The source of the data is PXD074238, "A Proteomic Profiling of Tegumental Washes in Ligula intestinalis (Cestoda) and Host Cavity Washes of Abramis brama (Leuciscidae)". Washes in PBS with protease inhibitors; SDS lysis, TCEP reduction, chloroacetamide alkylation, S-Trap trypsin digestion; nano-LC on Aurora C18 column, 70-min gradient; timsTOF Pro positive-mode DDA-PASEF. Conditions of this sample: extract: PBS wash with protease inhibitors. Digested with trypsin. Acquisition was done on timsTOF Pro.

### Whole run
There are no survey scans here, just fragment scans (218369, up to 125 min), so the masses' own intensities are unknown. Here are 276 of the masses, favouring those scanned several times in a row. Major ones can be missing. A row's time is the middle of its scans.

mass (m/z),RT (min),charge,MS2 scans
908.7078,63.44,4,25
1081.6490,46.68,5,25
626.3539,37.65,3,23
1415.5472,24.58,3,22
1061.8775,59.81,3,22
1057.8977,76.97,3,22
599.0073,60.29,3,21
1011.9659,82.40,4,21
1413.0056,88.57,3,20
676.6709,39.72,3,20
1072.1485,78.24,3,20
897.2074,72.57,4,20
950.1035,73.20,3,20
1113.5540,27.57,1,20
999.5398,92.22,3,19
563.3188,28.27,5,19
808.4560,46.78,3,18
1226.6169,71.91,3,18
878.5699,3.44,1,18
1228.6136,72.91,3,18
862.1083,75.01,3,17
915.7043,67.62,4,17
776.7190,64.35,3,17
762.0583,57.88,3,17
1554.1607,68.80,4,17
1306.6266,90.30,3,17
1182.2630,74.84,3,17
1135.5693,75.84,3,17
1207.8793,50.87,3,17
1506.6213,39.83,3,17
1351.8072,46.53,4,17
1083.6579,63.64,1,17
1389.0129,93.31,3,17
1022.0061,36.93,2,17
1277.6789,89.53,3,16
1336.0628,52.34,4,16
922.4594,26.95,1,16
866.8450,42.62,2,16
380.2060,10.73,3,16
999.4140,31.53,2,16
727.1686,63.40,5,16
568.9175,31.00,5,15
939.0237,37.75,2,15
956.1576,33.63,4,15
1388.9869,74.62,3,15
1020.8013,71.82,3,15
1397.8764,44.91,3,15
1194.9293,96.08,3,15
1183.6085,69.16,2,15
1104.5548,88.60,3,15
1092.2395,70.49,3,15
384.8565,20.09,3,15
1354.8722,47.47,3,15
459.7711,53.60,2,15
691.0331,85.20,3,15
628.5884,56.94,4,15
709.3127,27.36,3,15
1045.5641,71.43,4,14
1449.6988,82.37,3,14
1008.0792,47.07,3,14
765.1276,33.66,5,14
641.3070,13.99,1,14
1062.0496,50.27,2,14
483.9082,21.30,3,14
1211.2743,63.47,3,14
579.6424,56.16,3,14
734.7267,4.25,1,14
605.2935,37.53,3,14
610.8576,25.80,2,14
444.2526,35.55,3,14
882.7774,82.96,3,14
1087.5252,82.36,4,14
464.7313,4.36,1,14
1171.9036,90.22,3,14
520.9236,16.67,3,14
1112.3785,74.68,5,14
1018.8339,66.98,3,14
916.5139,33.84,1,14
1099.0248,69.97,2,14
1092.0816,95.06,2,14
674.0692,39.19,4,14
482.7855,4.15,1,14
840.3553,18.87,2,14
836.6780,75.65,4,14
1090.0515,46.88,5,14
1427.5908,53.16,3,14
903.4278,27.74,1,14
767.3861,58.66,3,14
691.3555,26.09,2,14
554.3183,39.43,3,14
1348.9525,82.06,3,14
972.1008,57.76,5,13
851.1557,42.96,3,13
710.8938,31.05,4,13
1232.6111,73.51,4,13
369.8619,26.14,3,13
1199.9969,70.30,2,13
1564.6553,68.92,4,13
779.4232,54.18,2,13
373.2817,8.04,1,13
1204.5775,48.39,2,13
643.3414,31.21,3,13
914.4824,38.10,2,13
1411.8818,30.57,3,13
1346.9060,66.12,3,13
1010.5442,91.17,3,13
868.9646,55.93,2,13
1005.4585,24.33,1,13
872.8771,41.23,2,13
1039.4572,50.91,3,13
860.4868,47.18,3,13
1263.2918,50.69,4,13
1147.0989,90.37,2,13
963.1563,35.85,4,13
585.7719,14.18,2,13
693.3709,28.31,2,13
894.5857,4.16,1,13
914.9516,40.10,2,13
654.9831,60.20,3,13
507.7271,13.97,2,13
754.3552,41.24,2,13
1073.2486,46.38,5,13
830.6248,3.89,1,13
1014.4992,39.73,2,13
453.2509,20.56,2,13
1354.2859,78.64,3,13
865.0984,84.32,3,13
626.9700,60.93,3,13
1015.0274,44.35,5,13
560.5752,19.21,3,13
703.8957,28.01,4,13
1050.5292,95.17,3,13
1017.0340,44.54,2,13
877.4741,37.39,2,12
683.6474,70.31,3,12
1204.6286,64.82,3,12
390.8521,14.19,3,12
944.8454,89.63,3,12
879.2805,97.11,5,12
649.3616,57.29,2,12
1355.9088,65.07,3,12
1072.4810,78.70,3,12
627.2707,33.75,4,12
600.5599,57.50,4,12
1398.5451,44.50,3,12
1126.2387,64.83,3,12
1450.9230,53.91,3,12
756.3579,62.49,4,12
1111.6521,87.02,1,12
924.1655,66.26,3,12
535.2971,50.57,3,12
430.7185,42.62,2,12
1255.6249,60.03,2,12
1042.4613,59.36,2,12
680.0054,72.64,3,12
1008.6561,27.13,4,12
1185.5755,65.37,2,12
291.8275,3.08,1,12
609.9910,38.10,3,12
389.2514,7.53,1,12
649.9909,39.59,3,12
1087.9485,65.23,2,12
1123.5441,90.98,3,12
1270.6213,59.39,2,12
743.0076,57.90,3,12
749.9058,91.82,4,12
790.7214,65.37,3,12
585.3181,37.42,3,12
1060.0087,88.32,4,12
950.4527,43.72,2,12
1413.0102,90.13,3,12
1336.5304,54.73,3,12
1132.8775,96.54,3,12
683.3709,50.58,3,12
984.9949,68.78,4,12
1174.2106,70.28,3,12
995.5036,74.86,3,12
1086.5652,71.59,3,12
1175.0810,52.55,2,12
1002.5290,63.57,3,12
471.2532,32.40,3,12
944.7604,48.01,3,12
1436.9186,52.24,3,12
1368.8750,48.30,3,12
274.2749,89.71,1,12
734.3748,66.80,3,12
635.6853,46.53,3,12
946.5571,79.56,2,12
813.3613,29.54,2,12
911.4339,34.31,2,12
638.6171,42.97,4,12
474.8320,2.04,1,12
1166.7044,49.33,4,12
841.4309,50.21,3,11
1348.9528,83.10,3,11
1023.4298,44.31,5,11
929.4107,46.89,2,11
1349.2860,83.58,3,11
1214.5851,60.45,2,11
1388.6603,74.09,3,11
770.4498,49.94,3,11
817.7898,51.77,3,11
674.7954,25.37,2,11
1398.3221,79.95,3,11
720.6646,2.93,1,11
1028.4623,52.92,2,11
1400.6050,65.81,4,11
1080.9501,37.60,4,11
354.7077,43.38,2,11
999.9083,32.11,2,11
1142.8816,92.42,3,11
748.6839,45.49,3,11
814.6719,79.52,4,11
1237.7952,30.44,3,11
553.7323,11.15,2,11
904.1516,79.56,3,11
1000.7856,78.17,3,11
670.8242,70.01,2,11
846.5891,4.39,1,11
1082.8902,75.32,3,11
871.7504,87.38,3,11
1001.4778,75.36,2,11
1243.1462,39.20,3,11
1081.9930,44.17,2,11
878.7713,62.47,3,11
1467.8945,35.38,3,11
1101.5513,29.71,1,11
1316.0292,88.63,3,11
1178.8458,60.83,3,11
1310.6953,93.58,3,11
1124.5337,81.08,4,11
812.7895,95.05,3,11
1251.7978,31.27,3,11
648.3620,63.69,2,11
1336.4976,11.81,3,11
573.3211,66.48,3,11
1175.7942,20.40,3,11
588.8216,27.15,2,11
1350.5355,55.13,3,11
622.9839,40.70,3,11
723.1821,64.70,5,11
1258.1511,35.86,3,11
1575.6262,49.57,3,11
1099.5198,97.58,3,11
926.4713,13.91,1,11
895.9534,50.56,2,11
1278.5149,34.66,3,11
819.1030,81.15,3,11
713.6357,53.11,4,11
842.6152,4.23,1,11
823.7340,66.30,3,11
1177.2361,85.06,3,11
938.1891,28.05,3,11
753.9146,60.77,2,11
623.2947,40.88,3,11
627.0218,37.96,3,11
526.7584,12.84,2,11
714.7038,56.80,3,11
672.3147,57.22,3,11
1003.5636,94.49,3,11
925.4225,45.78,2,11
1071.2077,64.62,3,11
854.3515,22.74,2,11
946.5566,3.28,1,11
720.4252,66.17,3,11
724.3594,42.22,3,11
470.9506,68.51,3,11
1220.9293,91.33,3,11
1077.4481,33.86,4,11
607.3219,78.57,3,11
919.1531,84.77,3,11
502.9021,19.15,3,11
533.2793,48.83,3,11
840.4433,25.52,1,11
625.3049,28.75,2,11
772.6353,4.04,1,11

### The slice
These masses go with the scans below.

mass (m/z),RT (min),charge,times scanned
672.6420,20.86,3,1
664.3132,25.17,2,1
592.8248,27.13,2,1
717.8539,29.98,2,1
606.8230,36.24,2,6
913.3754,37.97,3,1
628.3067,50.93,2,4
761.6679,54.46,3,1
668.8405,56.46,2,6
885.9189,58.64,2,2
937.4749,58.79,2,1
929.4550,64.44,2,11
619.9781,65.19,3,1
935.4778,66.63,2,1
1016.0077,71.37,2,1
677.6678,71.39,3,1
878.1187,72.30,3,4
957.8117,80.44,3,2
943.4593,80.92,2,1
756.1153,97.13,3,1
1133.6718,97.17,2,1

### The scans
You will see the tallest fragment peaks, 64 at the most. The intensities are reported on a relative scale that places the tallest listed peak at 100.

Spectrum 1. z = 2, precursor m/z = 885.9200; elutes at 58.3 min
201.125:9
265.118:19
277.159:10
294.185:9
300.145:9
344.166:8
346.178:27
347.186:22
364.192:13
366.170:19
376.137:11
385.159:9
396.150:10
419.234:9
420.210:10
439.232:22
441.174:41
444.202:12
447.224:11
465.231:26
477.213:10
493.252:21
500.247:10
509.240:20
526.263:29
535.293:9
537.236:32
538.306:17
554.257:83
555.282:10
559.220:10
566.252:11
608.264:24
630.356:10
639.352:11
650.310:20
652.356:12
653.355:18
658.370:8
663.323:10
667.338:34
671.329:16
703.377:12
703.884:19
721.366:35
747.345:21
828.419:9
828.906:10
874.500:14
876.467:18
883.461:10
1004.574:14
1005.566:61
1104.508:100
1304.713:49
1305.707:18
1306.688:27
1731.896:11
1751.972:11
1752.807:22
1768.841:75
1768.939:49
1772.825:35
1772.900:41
Proposed sequence: DPNNLIGYYIDSC[+57.0215]VK, 99%
Fragment assignments:
mz,ion
439.232,int PNNL
441.174,b4
493.252,y4
526.263,a5
537.236,b5-NH3
554.257,b5
608.264,y5
639.352,a6
650.310,b6-NH3
667.338,b6
721.366,y6
828.419,y14++
1104.508,y9

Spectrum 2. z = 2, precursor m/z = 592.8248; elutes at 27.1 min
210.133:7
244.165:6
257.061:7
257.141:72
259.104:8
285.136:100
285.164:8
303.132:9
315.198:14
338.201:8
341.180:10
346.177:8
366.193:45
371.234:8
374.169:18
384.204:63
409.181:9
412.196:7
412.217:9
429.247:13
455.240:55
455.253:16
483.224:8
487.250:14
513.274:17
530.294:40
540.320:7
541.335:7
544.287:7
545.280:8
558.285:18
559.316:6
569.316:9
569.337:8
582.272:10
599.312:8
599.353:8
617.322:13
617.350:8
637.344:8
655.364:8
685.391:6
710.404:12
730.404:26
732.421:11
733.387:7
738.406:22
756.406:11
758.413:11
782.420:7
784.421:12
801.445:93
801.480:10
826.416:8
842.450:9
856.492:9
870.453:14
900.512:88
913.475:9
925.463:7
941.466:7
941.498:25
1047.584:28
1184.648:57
Proposed sequence: HFVALSTNAPK, 99%
Fragment assignments:
mz,ion
244.165,y2
257.141,a2
285.136,b2
303.132,int STN
315.198,y3
366.193,b3-H2O
374.169,int STNA
384.204,b3
412.217,y4-NH3
429.247,y4
455.240,b4
513.274,y5-NH3
530.294,y5
599.312,y6-H2O
617.322,y6
637.344,b6-H2O
655.364,b6
730.404,y7
738.406,b7-H2O
756.406,b7
784.421,y8-NH3
801.445,y8
842.450,a8
870.453,b8
900.512,y9
941.498,b9
1047.584,y10
1184.648,prec

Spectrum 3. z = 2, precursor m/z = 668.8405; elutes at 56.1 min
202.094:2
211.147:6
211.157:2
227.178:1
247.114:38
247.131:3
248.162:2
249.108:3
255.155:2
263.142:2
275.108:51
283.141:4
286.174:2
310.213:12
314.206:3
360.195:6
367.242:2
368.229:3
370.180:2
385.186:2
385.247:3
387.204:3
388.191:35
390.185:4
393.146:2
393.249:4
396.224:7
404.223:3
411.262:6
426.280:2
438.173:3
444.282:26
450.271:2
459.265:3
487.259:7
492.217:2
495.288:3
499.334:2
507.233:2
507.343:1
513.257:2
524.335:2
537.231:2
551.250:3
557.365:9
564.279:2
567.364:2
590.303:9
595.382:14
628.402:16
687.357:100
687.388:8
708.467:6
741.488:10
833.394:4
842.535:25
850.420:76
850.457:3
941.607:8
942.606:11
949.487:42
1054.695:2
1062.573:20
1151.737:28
Proposed sequence: no peptide assigned

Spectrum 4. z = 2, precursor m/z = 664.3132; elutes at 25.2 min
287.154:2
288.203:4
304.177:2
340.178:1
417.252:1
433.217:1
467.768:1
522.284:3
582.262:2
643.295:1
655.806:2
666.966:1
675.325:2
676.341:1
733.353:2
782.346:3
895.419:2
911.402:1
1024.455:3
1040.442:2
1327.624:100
Proposed sequence: FREYADEELR, 99%
Fragment assignments:
mz,ion
287.154,b2-NH3
288.203,y2
304.177,b2
417.252,y3
433.217,b3
582.262,y9-NH3++
643.295,y5-H2O
655.806,prec-NH3++
782.346,b6
895.419,y7
911.402,b7
1024.455,y8
1040.442,b8
1327.624,prec

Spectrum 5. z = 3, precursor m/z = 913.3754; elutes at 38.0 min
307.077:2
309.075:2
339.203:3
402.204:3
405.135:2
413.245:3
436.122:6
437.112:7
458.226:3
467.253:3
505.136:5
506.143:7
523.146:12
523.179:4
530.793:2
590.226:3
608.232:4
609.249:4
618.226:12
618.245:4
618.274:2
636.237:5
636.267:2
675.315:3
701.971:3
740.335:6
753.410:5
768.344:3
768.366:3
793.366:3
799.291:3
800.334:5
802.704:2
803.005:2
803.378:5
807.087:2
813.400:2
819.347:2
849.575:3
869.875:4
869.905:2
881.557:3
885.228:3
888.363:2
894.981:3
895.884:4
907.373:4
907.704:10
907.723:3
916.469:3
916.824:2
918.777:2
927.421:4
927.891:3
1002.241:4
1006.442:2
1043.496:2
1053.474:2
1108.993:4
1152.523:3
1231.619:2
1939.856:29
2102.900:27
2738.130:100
Proposed sequence: C[+39.9949]YESLYSNTC[+57.0215]EEC[+57.0215]KKPIGC[+57.0215]NSR, 40% / other, 60%
Fragment assignments:
mz,ion
307.077,b2
436.122,b3
505.136,b4-H2O
523.146,b4
608.232,a5
618.226,b5-H2O
636.237,b5
768.344,y19+++
799.291,b6
803.378,y7
819.347,y13++
869.875,y14++
907.373,prec-H2O+++
907.704,prec-NH3+++
1939.856,y16
2102.900,y17
2738.130,prec

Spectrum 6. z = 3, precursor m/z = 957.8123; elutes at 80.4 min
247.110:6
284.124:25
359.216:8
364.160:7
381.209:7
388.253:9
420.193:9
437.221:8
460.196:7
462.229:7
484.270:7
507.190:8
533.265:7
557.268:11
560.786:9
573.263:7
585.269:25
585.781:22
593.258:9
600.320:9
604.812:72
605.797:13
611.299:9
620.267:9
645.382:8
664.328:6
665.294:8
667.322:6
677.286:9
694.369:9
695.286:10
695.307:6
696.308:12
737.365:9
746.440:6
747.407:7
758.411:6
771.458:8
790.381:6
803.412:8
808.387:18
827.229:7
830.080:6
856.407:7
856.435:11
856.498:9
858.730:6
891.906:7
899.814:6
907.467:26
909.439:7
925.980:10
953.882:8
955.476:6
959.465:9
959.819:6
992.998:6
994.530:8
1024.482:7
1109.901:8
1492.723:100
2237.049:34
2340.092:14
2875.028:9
Proposed sequence: EMYTLGITNFPIPGEPGFPLNAMYAK, 60% / other, 40%
Fragment assignments:
mz,ion
284.124,int PGE
381.209,y3
507.190,b4-H2O
585.269,int PGEPGF
604.812,y11++
620.267,b5-H2O
677.286,b6-H2O
695.307,b6
737.365,y14-H2O++
790.381,b7-H2O
808.387,b7
907.467,y8
909.439,b8

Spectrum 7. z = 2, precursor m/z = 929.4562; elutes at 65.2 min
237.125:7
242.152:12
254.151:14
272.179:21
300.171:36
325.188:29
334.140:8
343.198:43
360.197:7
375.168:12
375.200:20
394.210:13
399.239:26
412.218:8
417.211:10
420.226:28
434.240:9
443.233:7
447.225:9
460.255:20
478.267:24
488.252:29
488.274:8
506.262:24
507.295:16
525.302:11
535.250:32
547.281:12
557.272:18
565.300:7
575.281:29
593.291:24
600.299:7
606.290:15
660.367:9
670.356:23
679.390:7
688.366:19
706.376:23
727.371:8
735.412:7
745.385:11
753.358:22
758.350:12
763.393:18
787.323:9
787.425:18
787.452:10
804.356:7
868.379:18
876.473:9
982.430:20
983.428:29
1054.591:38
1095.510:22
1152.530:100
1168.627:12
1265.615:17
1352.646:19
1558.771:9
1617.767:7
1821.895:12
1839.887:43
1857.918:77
Proposed sequence: WLVMC[+57.0215]NPGLAEVIAER, 90%
Fragment assignments:
mz,ion
272.179,a2
300.171,b2
375.200,y3
399.239,b3
488.274,y4
787.323,b6-NH3
787.425,y7
804.356,b6
1054.591,y10
1168.627,y11
1352.646,b12-H2O
1558.771,y14

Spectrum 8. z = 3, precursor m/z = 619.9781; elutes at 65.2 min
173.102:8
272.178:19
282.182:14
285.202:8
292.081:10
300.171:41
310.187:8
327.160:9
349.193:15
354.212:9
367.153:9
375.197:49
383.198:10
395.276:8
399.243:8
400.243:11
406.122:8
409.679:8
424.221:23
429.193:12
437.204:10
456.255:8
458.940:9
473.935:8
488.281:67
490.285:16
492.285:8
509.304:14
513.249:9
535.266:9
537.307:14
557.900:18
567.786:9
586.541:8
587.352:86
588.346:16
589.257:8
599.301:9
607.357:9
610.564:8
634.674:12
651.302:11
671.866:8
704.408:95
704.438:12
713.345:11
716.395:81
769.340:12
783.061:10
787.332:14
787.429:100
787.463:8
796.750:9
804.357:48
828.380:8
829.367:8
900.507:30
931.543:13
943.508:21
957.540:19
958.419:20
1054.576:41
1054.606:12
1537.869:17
Same neutral mass as scan 7, at another charge and at about the same time. Recurring here: that scan's b2, b3, b6, y3, y4, y7 and y10.
Proposed sequence: WLVMC[+57.0215]NPGLAEVIAER, 99%
Fragment assignments:
mz,ion
272.178,a2
292.081,int MC[+57.0215]
300.171,b2
375.197,y3
399.243,b3
406.122,int MC[+57.0215]N
488.281,y4
587.352,y5
716.395,y6
787.332,b6-NH3
787.429,y7
804.357,b6
900.507,y8
957.540,y9
958.419,b8
1054.576,y10

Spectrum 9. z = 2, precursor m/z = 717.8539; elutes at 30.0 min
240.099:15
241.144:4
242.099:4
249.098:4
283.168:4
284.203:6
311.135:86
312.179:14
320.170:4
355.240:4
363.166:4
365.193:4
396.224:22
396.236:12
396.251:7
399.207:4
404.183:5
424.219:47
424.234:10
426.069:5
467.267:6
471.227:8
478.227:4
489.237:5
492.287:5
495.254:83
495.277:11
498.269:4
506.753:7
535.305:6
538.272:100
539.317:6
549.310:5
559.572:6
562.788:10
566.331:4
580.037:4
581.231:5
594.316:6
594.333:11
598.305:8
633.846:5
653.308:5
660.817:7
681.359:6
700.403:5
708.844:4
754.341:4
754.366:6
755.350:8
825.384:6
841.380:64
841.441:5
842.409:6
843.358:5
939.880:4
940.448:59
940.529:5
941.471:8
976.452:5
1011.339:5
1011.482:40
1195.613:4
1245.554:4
Proposed sequence: [-17.0265]-QQALAVSTDPEHR, 99%
Fragment assignments:
mz,ion
240.099,b2
311.135,b3
312.179,y2
396.224,a4
424.219,b4
478.227,b5-NH3
495.254,b5
538.272,y4
562.788,y10++
566.331,a6
594.333,b6
598.305,y11++
653.308,y5
681.359,b7
708.844,prec-H2O++
754.341,y6
841.380,y7
940.448,y8
1011.482,y9
1195.613,y11

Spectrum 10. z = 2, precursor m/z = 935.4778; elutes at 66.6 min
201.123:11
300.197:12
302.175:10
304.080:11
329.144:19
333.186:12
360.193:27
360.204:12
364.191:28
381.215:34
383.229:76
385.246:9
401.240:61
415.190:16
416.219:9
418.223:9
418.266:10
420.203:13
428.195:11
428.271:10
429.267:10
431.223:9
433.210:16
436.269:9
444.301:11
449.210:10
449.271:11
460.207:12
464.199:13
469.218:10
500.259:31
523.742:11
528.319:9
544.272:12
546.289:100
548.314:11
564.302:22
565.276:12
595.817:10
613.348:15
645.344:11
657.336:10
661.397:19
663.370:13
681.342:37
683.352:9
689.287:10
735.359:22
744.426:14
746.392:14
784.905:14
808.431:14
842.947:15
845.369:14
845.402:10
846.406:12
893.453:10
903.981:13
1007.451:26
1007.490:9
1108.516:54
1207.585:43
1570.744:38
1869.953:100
Proposed sequence: SVITYVVTYYHYFSK, 99%
Fragment assignments:
mz,ion
201.123,int VT
300.197,b3
364.191,y3-NH3
381.215,y3
383.229,b4-H2O
401.240,b4
544.272,y4
546.289,b5-H2O
564.302,b5
663.370,b6
681.342,y5
735.359,y11++
744.426,b7-H2O
1007.451,y7
1108.516,y8
1207.585,y9
1570.744,y12
1869.953,prec

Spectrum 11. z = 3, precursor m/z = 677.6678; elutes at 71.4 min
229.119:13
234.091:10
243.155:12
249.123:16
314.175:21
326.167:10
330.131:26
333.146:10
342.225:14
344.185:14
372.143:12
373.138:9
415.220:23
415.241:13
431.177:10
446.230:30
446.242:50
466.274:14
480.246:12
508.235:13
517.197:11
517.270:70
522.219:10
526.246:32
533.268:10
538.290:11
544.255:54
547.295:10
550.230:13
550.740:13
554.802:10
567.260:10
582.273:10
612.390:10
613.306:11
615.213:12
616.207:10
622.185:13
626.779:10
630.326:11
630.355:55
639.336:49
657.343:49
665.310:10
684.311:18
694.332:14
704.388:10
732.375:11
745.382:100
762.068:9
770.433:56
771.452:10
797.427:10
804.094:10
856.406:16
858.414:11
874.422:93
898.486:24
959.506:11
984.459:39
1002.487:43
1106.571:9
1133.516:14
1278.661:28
Proposed sequence: no peptide assigned

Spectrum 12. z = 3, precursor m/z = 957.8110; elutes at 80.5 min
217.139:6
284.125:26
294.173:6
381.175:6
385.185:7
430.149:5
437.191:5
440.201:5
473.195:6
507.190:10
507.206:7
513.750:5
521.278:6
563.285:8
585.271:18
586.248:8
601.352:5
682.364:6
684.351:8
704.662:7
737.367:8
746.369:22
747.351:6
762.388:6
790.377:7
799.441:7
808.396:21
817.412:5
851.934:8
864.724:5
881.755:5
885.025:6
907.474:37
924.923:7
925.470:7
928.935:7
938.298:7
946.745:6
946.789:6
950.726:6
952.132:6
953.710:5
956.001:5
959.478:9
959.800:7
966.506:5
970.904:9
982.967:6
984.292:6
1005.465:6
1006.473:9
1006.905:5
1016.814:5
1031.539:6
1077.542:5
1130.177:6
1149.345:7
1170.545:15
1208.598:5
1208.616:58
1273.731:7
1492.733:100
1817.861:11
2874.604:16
Proposed sequence: EMYTLGITNFPIPGEPGFPLNAMYAK, 60% / other, 40%
Fragment assignments:
mz,ion
284.125,int PGE
381.175,int PGEP
507.190,b4-H2O
585.271,int PGEPGF
737.367,y14-H2O++
746.369,y14++
790.377,b7-H2O
808.396,b7
907.474,y8
952.132,prec-NH3+++
1005.465,b9-H2O
1006.473,b9-NH3
1170.545,b10
1208.616,y11
1817.861,b17

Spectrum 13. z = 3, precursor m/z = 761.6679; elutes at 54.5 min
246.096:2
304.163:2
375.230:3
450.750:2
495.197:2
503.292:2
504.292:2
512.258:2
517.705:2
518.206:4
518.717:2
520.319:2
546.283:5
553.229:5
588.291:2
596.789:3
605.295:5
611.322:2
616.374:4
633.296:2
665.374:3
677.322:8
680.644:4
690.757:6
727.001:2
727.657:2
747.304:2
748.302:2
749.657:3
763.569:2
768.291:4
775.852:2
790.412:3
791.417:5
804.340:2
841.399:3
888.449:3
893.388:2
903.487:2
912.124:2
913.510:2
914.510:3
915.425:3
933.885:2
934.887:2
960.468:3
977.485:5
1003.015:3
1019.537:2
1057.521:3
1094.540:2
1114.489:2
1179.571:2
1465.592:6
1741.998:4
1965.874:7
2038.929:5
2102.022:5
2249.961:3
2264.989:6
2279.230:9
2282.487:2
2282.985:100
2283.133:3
Proposed sequence: NMAHNAEHEAC[+57.0215]DLLMEIER, 90%
Fragment assignments:
mz,ion
304.163,y2
517.705,b9++
546.283,y4
553.229,b10++
677.322,y5
690.757,b12++
747.304,b13++
790.412,y6
903.487,y7
915.425,y15++
933.885,b16++
2282.985,prec

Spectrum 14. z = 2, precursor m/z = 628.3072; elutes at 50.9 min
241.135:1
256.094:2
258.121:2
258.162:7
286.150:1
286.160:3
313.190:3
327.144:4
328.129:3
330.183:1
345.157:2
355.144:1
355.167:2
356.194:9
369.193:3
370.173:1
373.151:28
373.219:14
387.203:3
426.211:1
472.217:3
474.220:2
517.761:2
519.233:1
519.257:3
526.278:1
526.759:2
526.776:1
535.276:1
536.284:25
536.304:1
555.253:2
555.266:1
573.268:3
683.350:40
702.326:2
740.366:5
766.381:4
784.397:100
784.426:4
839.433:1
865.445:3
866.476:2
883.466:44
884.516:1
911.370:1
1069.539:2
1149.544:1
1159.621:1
Proposed sequence: DAWVTFYPTR, 99%
Fragment assignments:
mz,ion
258.121,int AW
345.157,a3
355.144,b3-H2O
356.194,y3-NH3
369.193,int WVT-H2O
373.151,b3
373.219,y3
387.203,int WVT
472.217,b4
519.257,y4-NH3
526.278,y8-H2O++
526.759,y8-NH3++
526.776,y8-H2O++ isotope
535.276,y8++
536.284,y4
555.253,b5-H2O
573.268,b5
683.350,y5
702.326,b6-H2O
766.381,y6-H2O
784.397,y6
865.445,y7-H2O
883.466,y7
1069.539,y8

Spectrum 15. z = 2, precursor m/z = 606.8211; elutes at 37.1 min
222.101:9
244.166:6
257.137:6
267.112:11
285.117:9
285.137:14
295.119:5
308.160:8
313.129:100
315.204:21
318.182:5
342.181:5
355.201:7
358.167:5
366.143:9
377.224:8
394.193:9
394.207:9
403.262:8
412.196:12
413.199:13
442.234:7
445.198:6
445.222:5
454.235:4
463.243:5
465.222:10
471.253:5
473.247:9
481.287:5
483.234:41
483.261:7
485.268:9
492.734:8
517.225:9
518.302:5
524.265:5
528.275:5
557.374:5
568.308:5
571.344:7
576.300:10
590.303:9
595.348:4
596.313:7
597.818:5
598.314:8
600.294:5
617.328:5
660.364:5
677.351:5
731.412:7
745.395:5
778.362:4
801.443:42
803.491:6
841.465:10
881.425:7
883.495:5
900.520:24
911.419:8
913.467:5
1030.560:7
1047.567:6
Compared with scan 2, the neutral mass is about 27.99 Da heavier. The peaks in common include scan 2's y2, y3, y6, y8, y9 and y10. Shifted by that mass: scan 2's b2 to 313.129, b3 to 412.196, b4 to 483.234.
Proposed sequence: [+27.9949]-HFVALSTNAPK, 85% / other, 15%
Fragment assignments:
mz,ion
244.166,y2
257.137,y5-NH3++
285.137,a2
295.119,b2-H2O
313.129,b2
315.204,y3
318.182,int FVA
342.181,b6++
394.193,b3-H2O
412.196,b3
465.222,b4-H2O
483.234,b4
596.313,b5
597.818,prec-H2O++
598.314,prec-NH3++
600.294,y6-NH3
617.328,y6
801.443,y8
881.425,b8-NH3
883.495,y9-NH3
900.520,y9
1030.560,y10-NH3
1047.567,y10

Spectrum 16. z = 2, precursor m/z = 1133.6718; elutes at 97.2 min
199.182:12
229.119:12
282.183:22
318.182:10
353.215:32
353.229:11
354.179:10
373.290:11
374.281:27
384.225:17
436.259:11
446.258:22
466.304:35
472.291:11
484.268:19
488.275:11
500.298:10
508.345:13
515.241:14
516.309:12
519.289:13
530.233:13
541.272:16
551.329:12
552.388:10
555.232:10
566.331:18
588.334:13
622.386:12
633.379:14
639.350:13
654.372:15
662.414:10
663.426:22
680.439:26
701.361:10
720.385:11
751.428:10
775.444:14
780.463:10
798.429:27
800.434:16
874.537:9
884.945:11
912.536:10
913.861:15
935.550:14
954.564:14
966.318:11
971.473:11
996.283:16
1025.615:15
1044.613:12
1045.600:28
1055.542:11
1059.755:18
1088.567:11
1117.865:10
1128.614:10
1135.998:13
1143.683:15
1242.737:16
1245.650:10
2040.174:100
Proposed sequence: IIPAIATTTAAVVGLVC[+57.0215]LELLK, 45% / IIPAIATTTAAVVGLVC[+57.0215]LELIK, 45%
Fragment assignments for the first candidate:
mz,ion
199.182,a2
282.183,int IPA
508.345,b5
662.414,b7-H2O
680.439,b7
775.444,y6
935.550,b10-H2O
1044.613,y9
1143.683,y10
1242.737,y11
2040.174,y20

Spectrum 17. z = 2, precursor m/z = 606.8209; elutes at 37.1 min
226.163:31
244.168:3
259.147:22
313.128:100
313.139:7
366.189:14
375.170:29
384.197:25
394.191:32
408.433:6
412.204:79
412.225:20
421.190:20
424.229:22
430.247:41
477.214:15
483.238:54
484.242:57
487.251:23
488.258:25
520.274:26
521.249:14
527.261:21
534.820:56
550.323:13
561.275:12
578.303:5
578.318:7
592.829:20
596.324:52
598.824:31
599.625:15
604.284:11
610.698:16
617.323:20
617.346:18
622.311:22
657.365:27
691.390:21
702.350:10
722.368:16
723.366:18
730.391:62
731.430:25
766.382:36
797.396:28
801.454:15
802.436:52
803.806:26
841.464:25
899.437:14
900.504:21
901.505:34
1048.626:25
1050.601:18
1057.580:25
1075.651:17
The same precursor as scan 15 and at about the same time. Shared peaks include scan 15's b2, b3, b4, b5, y2, y6, y8 and y9.
Proposed sequence: [+27.9949]-HFVALSTNAPK, 60% / other, 40%
Fragment assignments:
mz,ion
244.168,y2
313.128,b2
384.197,a3
394.191,b3-H2O
412.204,b3
412.225,y4-NH3
483.238,b4
578.303,b5-H2O
596.324,b5
617.323,y6
766.382,b7-H2O
801.454,y8
900.504,y9

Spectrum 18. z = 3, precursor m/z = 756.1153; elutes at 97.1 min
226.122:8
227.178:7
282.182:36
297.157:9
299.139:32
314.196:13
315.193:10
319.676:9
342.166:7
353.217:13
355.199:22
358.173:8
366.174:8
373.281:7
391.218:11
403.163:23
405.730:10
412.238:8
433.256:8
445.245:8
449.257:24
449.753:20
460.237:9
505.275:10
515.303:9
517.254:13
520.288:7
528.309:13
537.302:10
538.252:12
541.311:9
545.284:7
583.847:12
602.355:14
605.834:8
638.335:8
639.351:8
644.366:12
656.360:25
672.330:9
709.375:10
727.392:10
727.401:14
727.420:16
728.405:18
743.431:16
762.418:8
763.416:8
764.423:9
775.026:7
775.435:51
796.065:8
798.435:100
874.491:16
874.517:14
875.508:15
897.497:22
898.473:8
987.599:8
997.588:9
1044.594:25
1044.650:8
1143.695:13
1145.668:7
Proposed sequence: IIPAIATTTAAVVGLVC[+57.0215]LELLK, 45% / IIPAIATTTAAVVGLVC[+57.0215]LELIK, 45%
Fragment assignments for the first candidate:
mz,ion
227.178,b2
373.281,y3
743.431,y14++
775.435,y6
874.517,y7
987.599,y8
1044.594,y9
1143.695,y10

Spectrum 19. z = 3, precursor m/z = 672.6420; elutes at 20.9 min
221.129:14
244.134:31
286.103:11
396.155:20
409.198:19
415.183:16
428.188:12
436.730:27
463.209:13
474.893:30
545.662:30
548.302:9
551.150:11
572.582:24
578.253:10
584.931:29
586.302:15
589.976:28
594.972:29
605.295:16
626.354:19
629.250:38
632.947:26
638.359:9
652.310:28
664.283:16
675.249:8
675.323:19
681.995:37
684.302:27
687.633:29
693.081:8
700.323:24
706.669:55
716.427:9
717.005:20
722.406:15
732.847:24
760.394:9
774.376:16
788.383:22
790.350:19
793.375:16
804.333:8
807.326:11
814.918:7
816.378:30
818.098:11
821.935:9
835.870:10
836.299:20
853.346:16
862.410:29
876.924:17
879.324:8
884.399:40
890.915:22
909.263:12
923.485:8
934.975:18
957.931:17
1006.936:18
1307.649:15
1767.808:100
Proposed sequence: unassigned

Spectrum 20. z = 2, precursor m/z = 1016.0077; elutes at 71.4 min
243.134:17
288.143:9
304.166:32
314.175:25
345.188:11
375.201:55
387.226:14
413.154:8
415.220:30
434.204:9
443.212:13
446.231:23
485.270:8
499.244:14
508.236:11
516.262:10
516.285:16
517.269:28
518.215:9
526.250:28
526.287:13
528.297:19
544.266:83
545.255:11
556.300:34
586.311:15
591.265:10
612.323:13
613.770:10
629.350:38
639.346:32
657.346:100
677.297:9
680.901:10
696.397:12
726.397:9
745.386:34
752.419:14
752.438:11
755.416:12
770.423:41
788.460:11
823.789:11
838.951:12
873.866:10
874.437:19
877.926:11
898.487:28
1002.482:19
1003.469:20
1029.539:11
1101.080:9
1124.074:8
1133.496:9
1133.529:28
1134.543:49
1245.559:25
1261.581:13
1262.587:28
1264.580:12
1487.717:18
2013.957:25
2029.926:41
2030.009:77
Proposed sequence: no reliable match

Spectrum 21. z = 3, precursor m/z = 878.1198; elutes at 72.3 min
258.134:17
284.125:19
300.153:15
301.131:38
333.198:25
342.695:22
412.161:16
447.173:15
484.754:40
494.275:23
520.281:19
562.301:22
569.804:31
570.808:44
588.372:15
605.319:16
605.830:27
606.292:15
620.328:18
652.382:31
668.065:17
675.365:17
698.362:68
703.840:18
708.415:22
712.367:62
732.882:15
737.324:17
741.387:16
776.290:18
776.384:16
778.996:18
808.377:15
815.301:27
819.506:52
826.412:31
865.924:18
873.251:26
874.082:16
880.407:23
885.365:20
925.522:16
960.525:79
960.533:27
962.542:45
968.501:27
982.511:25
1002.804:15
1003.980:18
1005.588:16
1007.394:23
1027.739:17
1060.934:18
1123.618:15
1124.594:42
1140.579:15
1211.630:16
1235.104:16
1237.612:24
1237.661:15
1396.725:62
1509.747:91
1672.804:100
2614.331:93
Proposed sequence: REPLGVC[+57.0215]VGIGAWNYPFQIAAWK, 90%
Fragment assignments:
mz,ion
333.198,y2
484.754,b9++
562.301,y9++
569.804,b11++
605.319,b12++
652.382,b6
698.362,b13++
703.840,y11-NH3++
712.367,y11++
776.384,y13++
960.533,y8
968.501,b9
1235.104,b22-NH3++
1237.661,y10
1509.747,b14
1672.804,b15

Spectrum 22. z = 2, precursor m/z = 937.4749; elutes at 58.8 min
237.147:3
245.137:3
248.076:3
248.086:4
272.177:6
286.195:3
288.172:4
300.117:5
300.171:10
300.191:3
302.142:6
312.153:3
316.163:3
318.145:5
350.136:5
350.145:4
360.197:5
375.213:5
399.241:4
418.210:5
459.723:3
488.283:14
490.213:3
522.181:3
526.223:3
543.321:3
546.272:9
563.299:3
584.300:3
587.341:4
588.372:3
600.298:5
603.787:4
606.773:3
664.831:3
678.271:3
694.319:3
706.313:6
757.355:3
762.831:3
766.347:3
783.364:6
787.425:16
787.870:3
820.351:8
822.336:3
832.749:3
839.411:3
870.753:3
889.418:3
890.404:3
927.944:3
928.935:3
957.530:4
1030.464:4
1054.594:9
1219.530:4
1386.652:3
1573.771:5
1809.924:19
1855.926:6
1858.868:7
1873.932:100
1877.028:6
Relative to scan 8, this peptide measures about 16.02 Da heavier. Recurring here: that scan's b2, b3, y4, y5, y7, y9 and y10.
Proposed sequence: WLVM[+15.9949]C[+57.0215]NPGLAEVIAER, 99%
Fragment assignments:
mz,ion
272.177,a2
300.171,b2
360.197,int LVM[+15.9949]
399.241,b3
488.283,y4
546.272,b4
587.341,y5
664.831,y12++
706.313,b5
787.425,y7
820.351,b6
957.530,y9
1054.594,y10
1386.652,b12
1873.932,prec

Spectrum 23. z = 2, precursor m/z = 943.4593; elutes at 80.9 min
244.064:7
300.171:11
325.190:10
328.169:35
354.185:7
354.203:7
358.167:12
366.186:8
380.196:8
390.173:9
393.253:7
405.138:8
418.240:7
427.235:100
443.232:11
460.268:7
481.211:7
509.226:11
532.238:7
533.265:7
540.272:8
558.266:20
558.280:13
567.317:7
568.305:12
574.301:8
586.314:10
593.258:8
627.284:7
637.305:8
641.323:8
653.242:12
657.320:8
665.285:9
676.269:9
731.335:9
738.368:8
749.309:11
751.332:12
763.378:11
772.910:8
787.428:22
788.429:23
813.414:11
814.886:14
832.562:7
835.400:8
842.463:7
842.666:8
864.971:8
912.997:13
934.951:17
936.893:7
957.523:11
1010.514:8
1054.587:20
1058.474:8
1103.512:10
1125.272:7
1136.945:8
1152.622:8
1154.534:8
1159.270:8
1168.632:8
Proposed sequence: [+27.9949]-WLVMC[+57.0215]NPGLAEVIAER, 40% / other, 60%
Fragment assignments:
mz,ion
300.171,a2
328.169,b2
358.167,y3-NH3
427.235,b3
540.272,b4-H2O
558.280,b4
567.317,int PGLAEV
787.428,y7
788.429,y7 isotope
934.951,prec-NH3++
957.523,y9
1054.587,y10
1168.632,y11

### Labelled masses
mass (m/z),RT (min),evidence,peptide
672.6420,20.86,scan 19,no label
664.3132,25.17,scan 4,FREYADEELR
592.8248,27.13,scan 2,HFVALSTNAPK
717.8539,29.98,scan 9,[-17.0265]-QQALAVSTDPEHR
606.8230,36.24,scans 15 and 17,[+27.9949]-HFVALSTNAPK
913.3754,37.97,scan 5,C[+39.9949]YESLYSNTC[+57.0215]EEC[+57.0215]KKPIGC[+57.0215]NSR (only a guess)
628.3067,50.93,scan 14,DAWVTFYPTR
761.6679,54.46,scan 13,NMAHNAEHEAC[+57.0215]DLLMEIER
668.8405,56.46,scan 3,no label
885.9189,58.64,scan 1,DPNNLIGYYIDSC[+57.0215]VK
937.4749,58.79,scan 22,WLVM[+15.9949]C[+57.0215]NPGLAEVIAER
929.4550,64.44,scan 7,WLVMC[+57.0215]NPGLAEVIAER
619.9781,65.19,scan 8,WLVMC[+57.0215]NPGLAEVIAER
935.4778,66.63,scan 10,SVITYVVTYYHYFSK
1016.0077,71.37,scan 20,no label
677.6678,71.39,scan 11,no label
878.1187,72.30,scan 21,REPLGVC[+57.0215]VGIGAWNYPFQIAAWK
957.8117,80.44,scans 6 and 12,EMYTLGITNFPIPGEPGFPLNAMYAK (uncertain)
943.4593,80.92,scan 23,[+27.9949]-WLVMC[+57.0215]NPGLAEVIAER (only a guess)
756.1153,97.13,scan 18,IIPAIATTTAAVVGLVC[+57.0215]LELLK (I or L uncertain)
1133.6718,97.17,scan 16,IIPAIATTTAAVVGLVC[+57.0215]LELLK (I or L uncertain)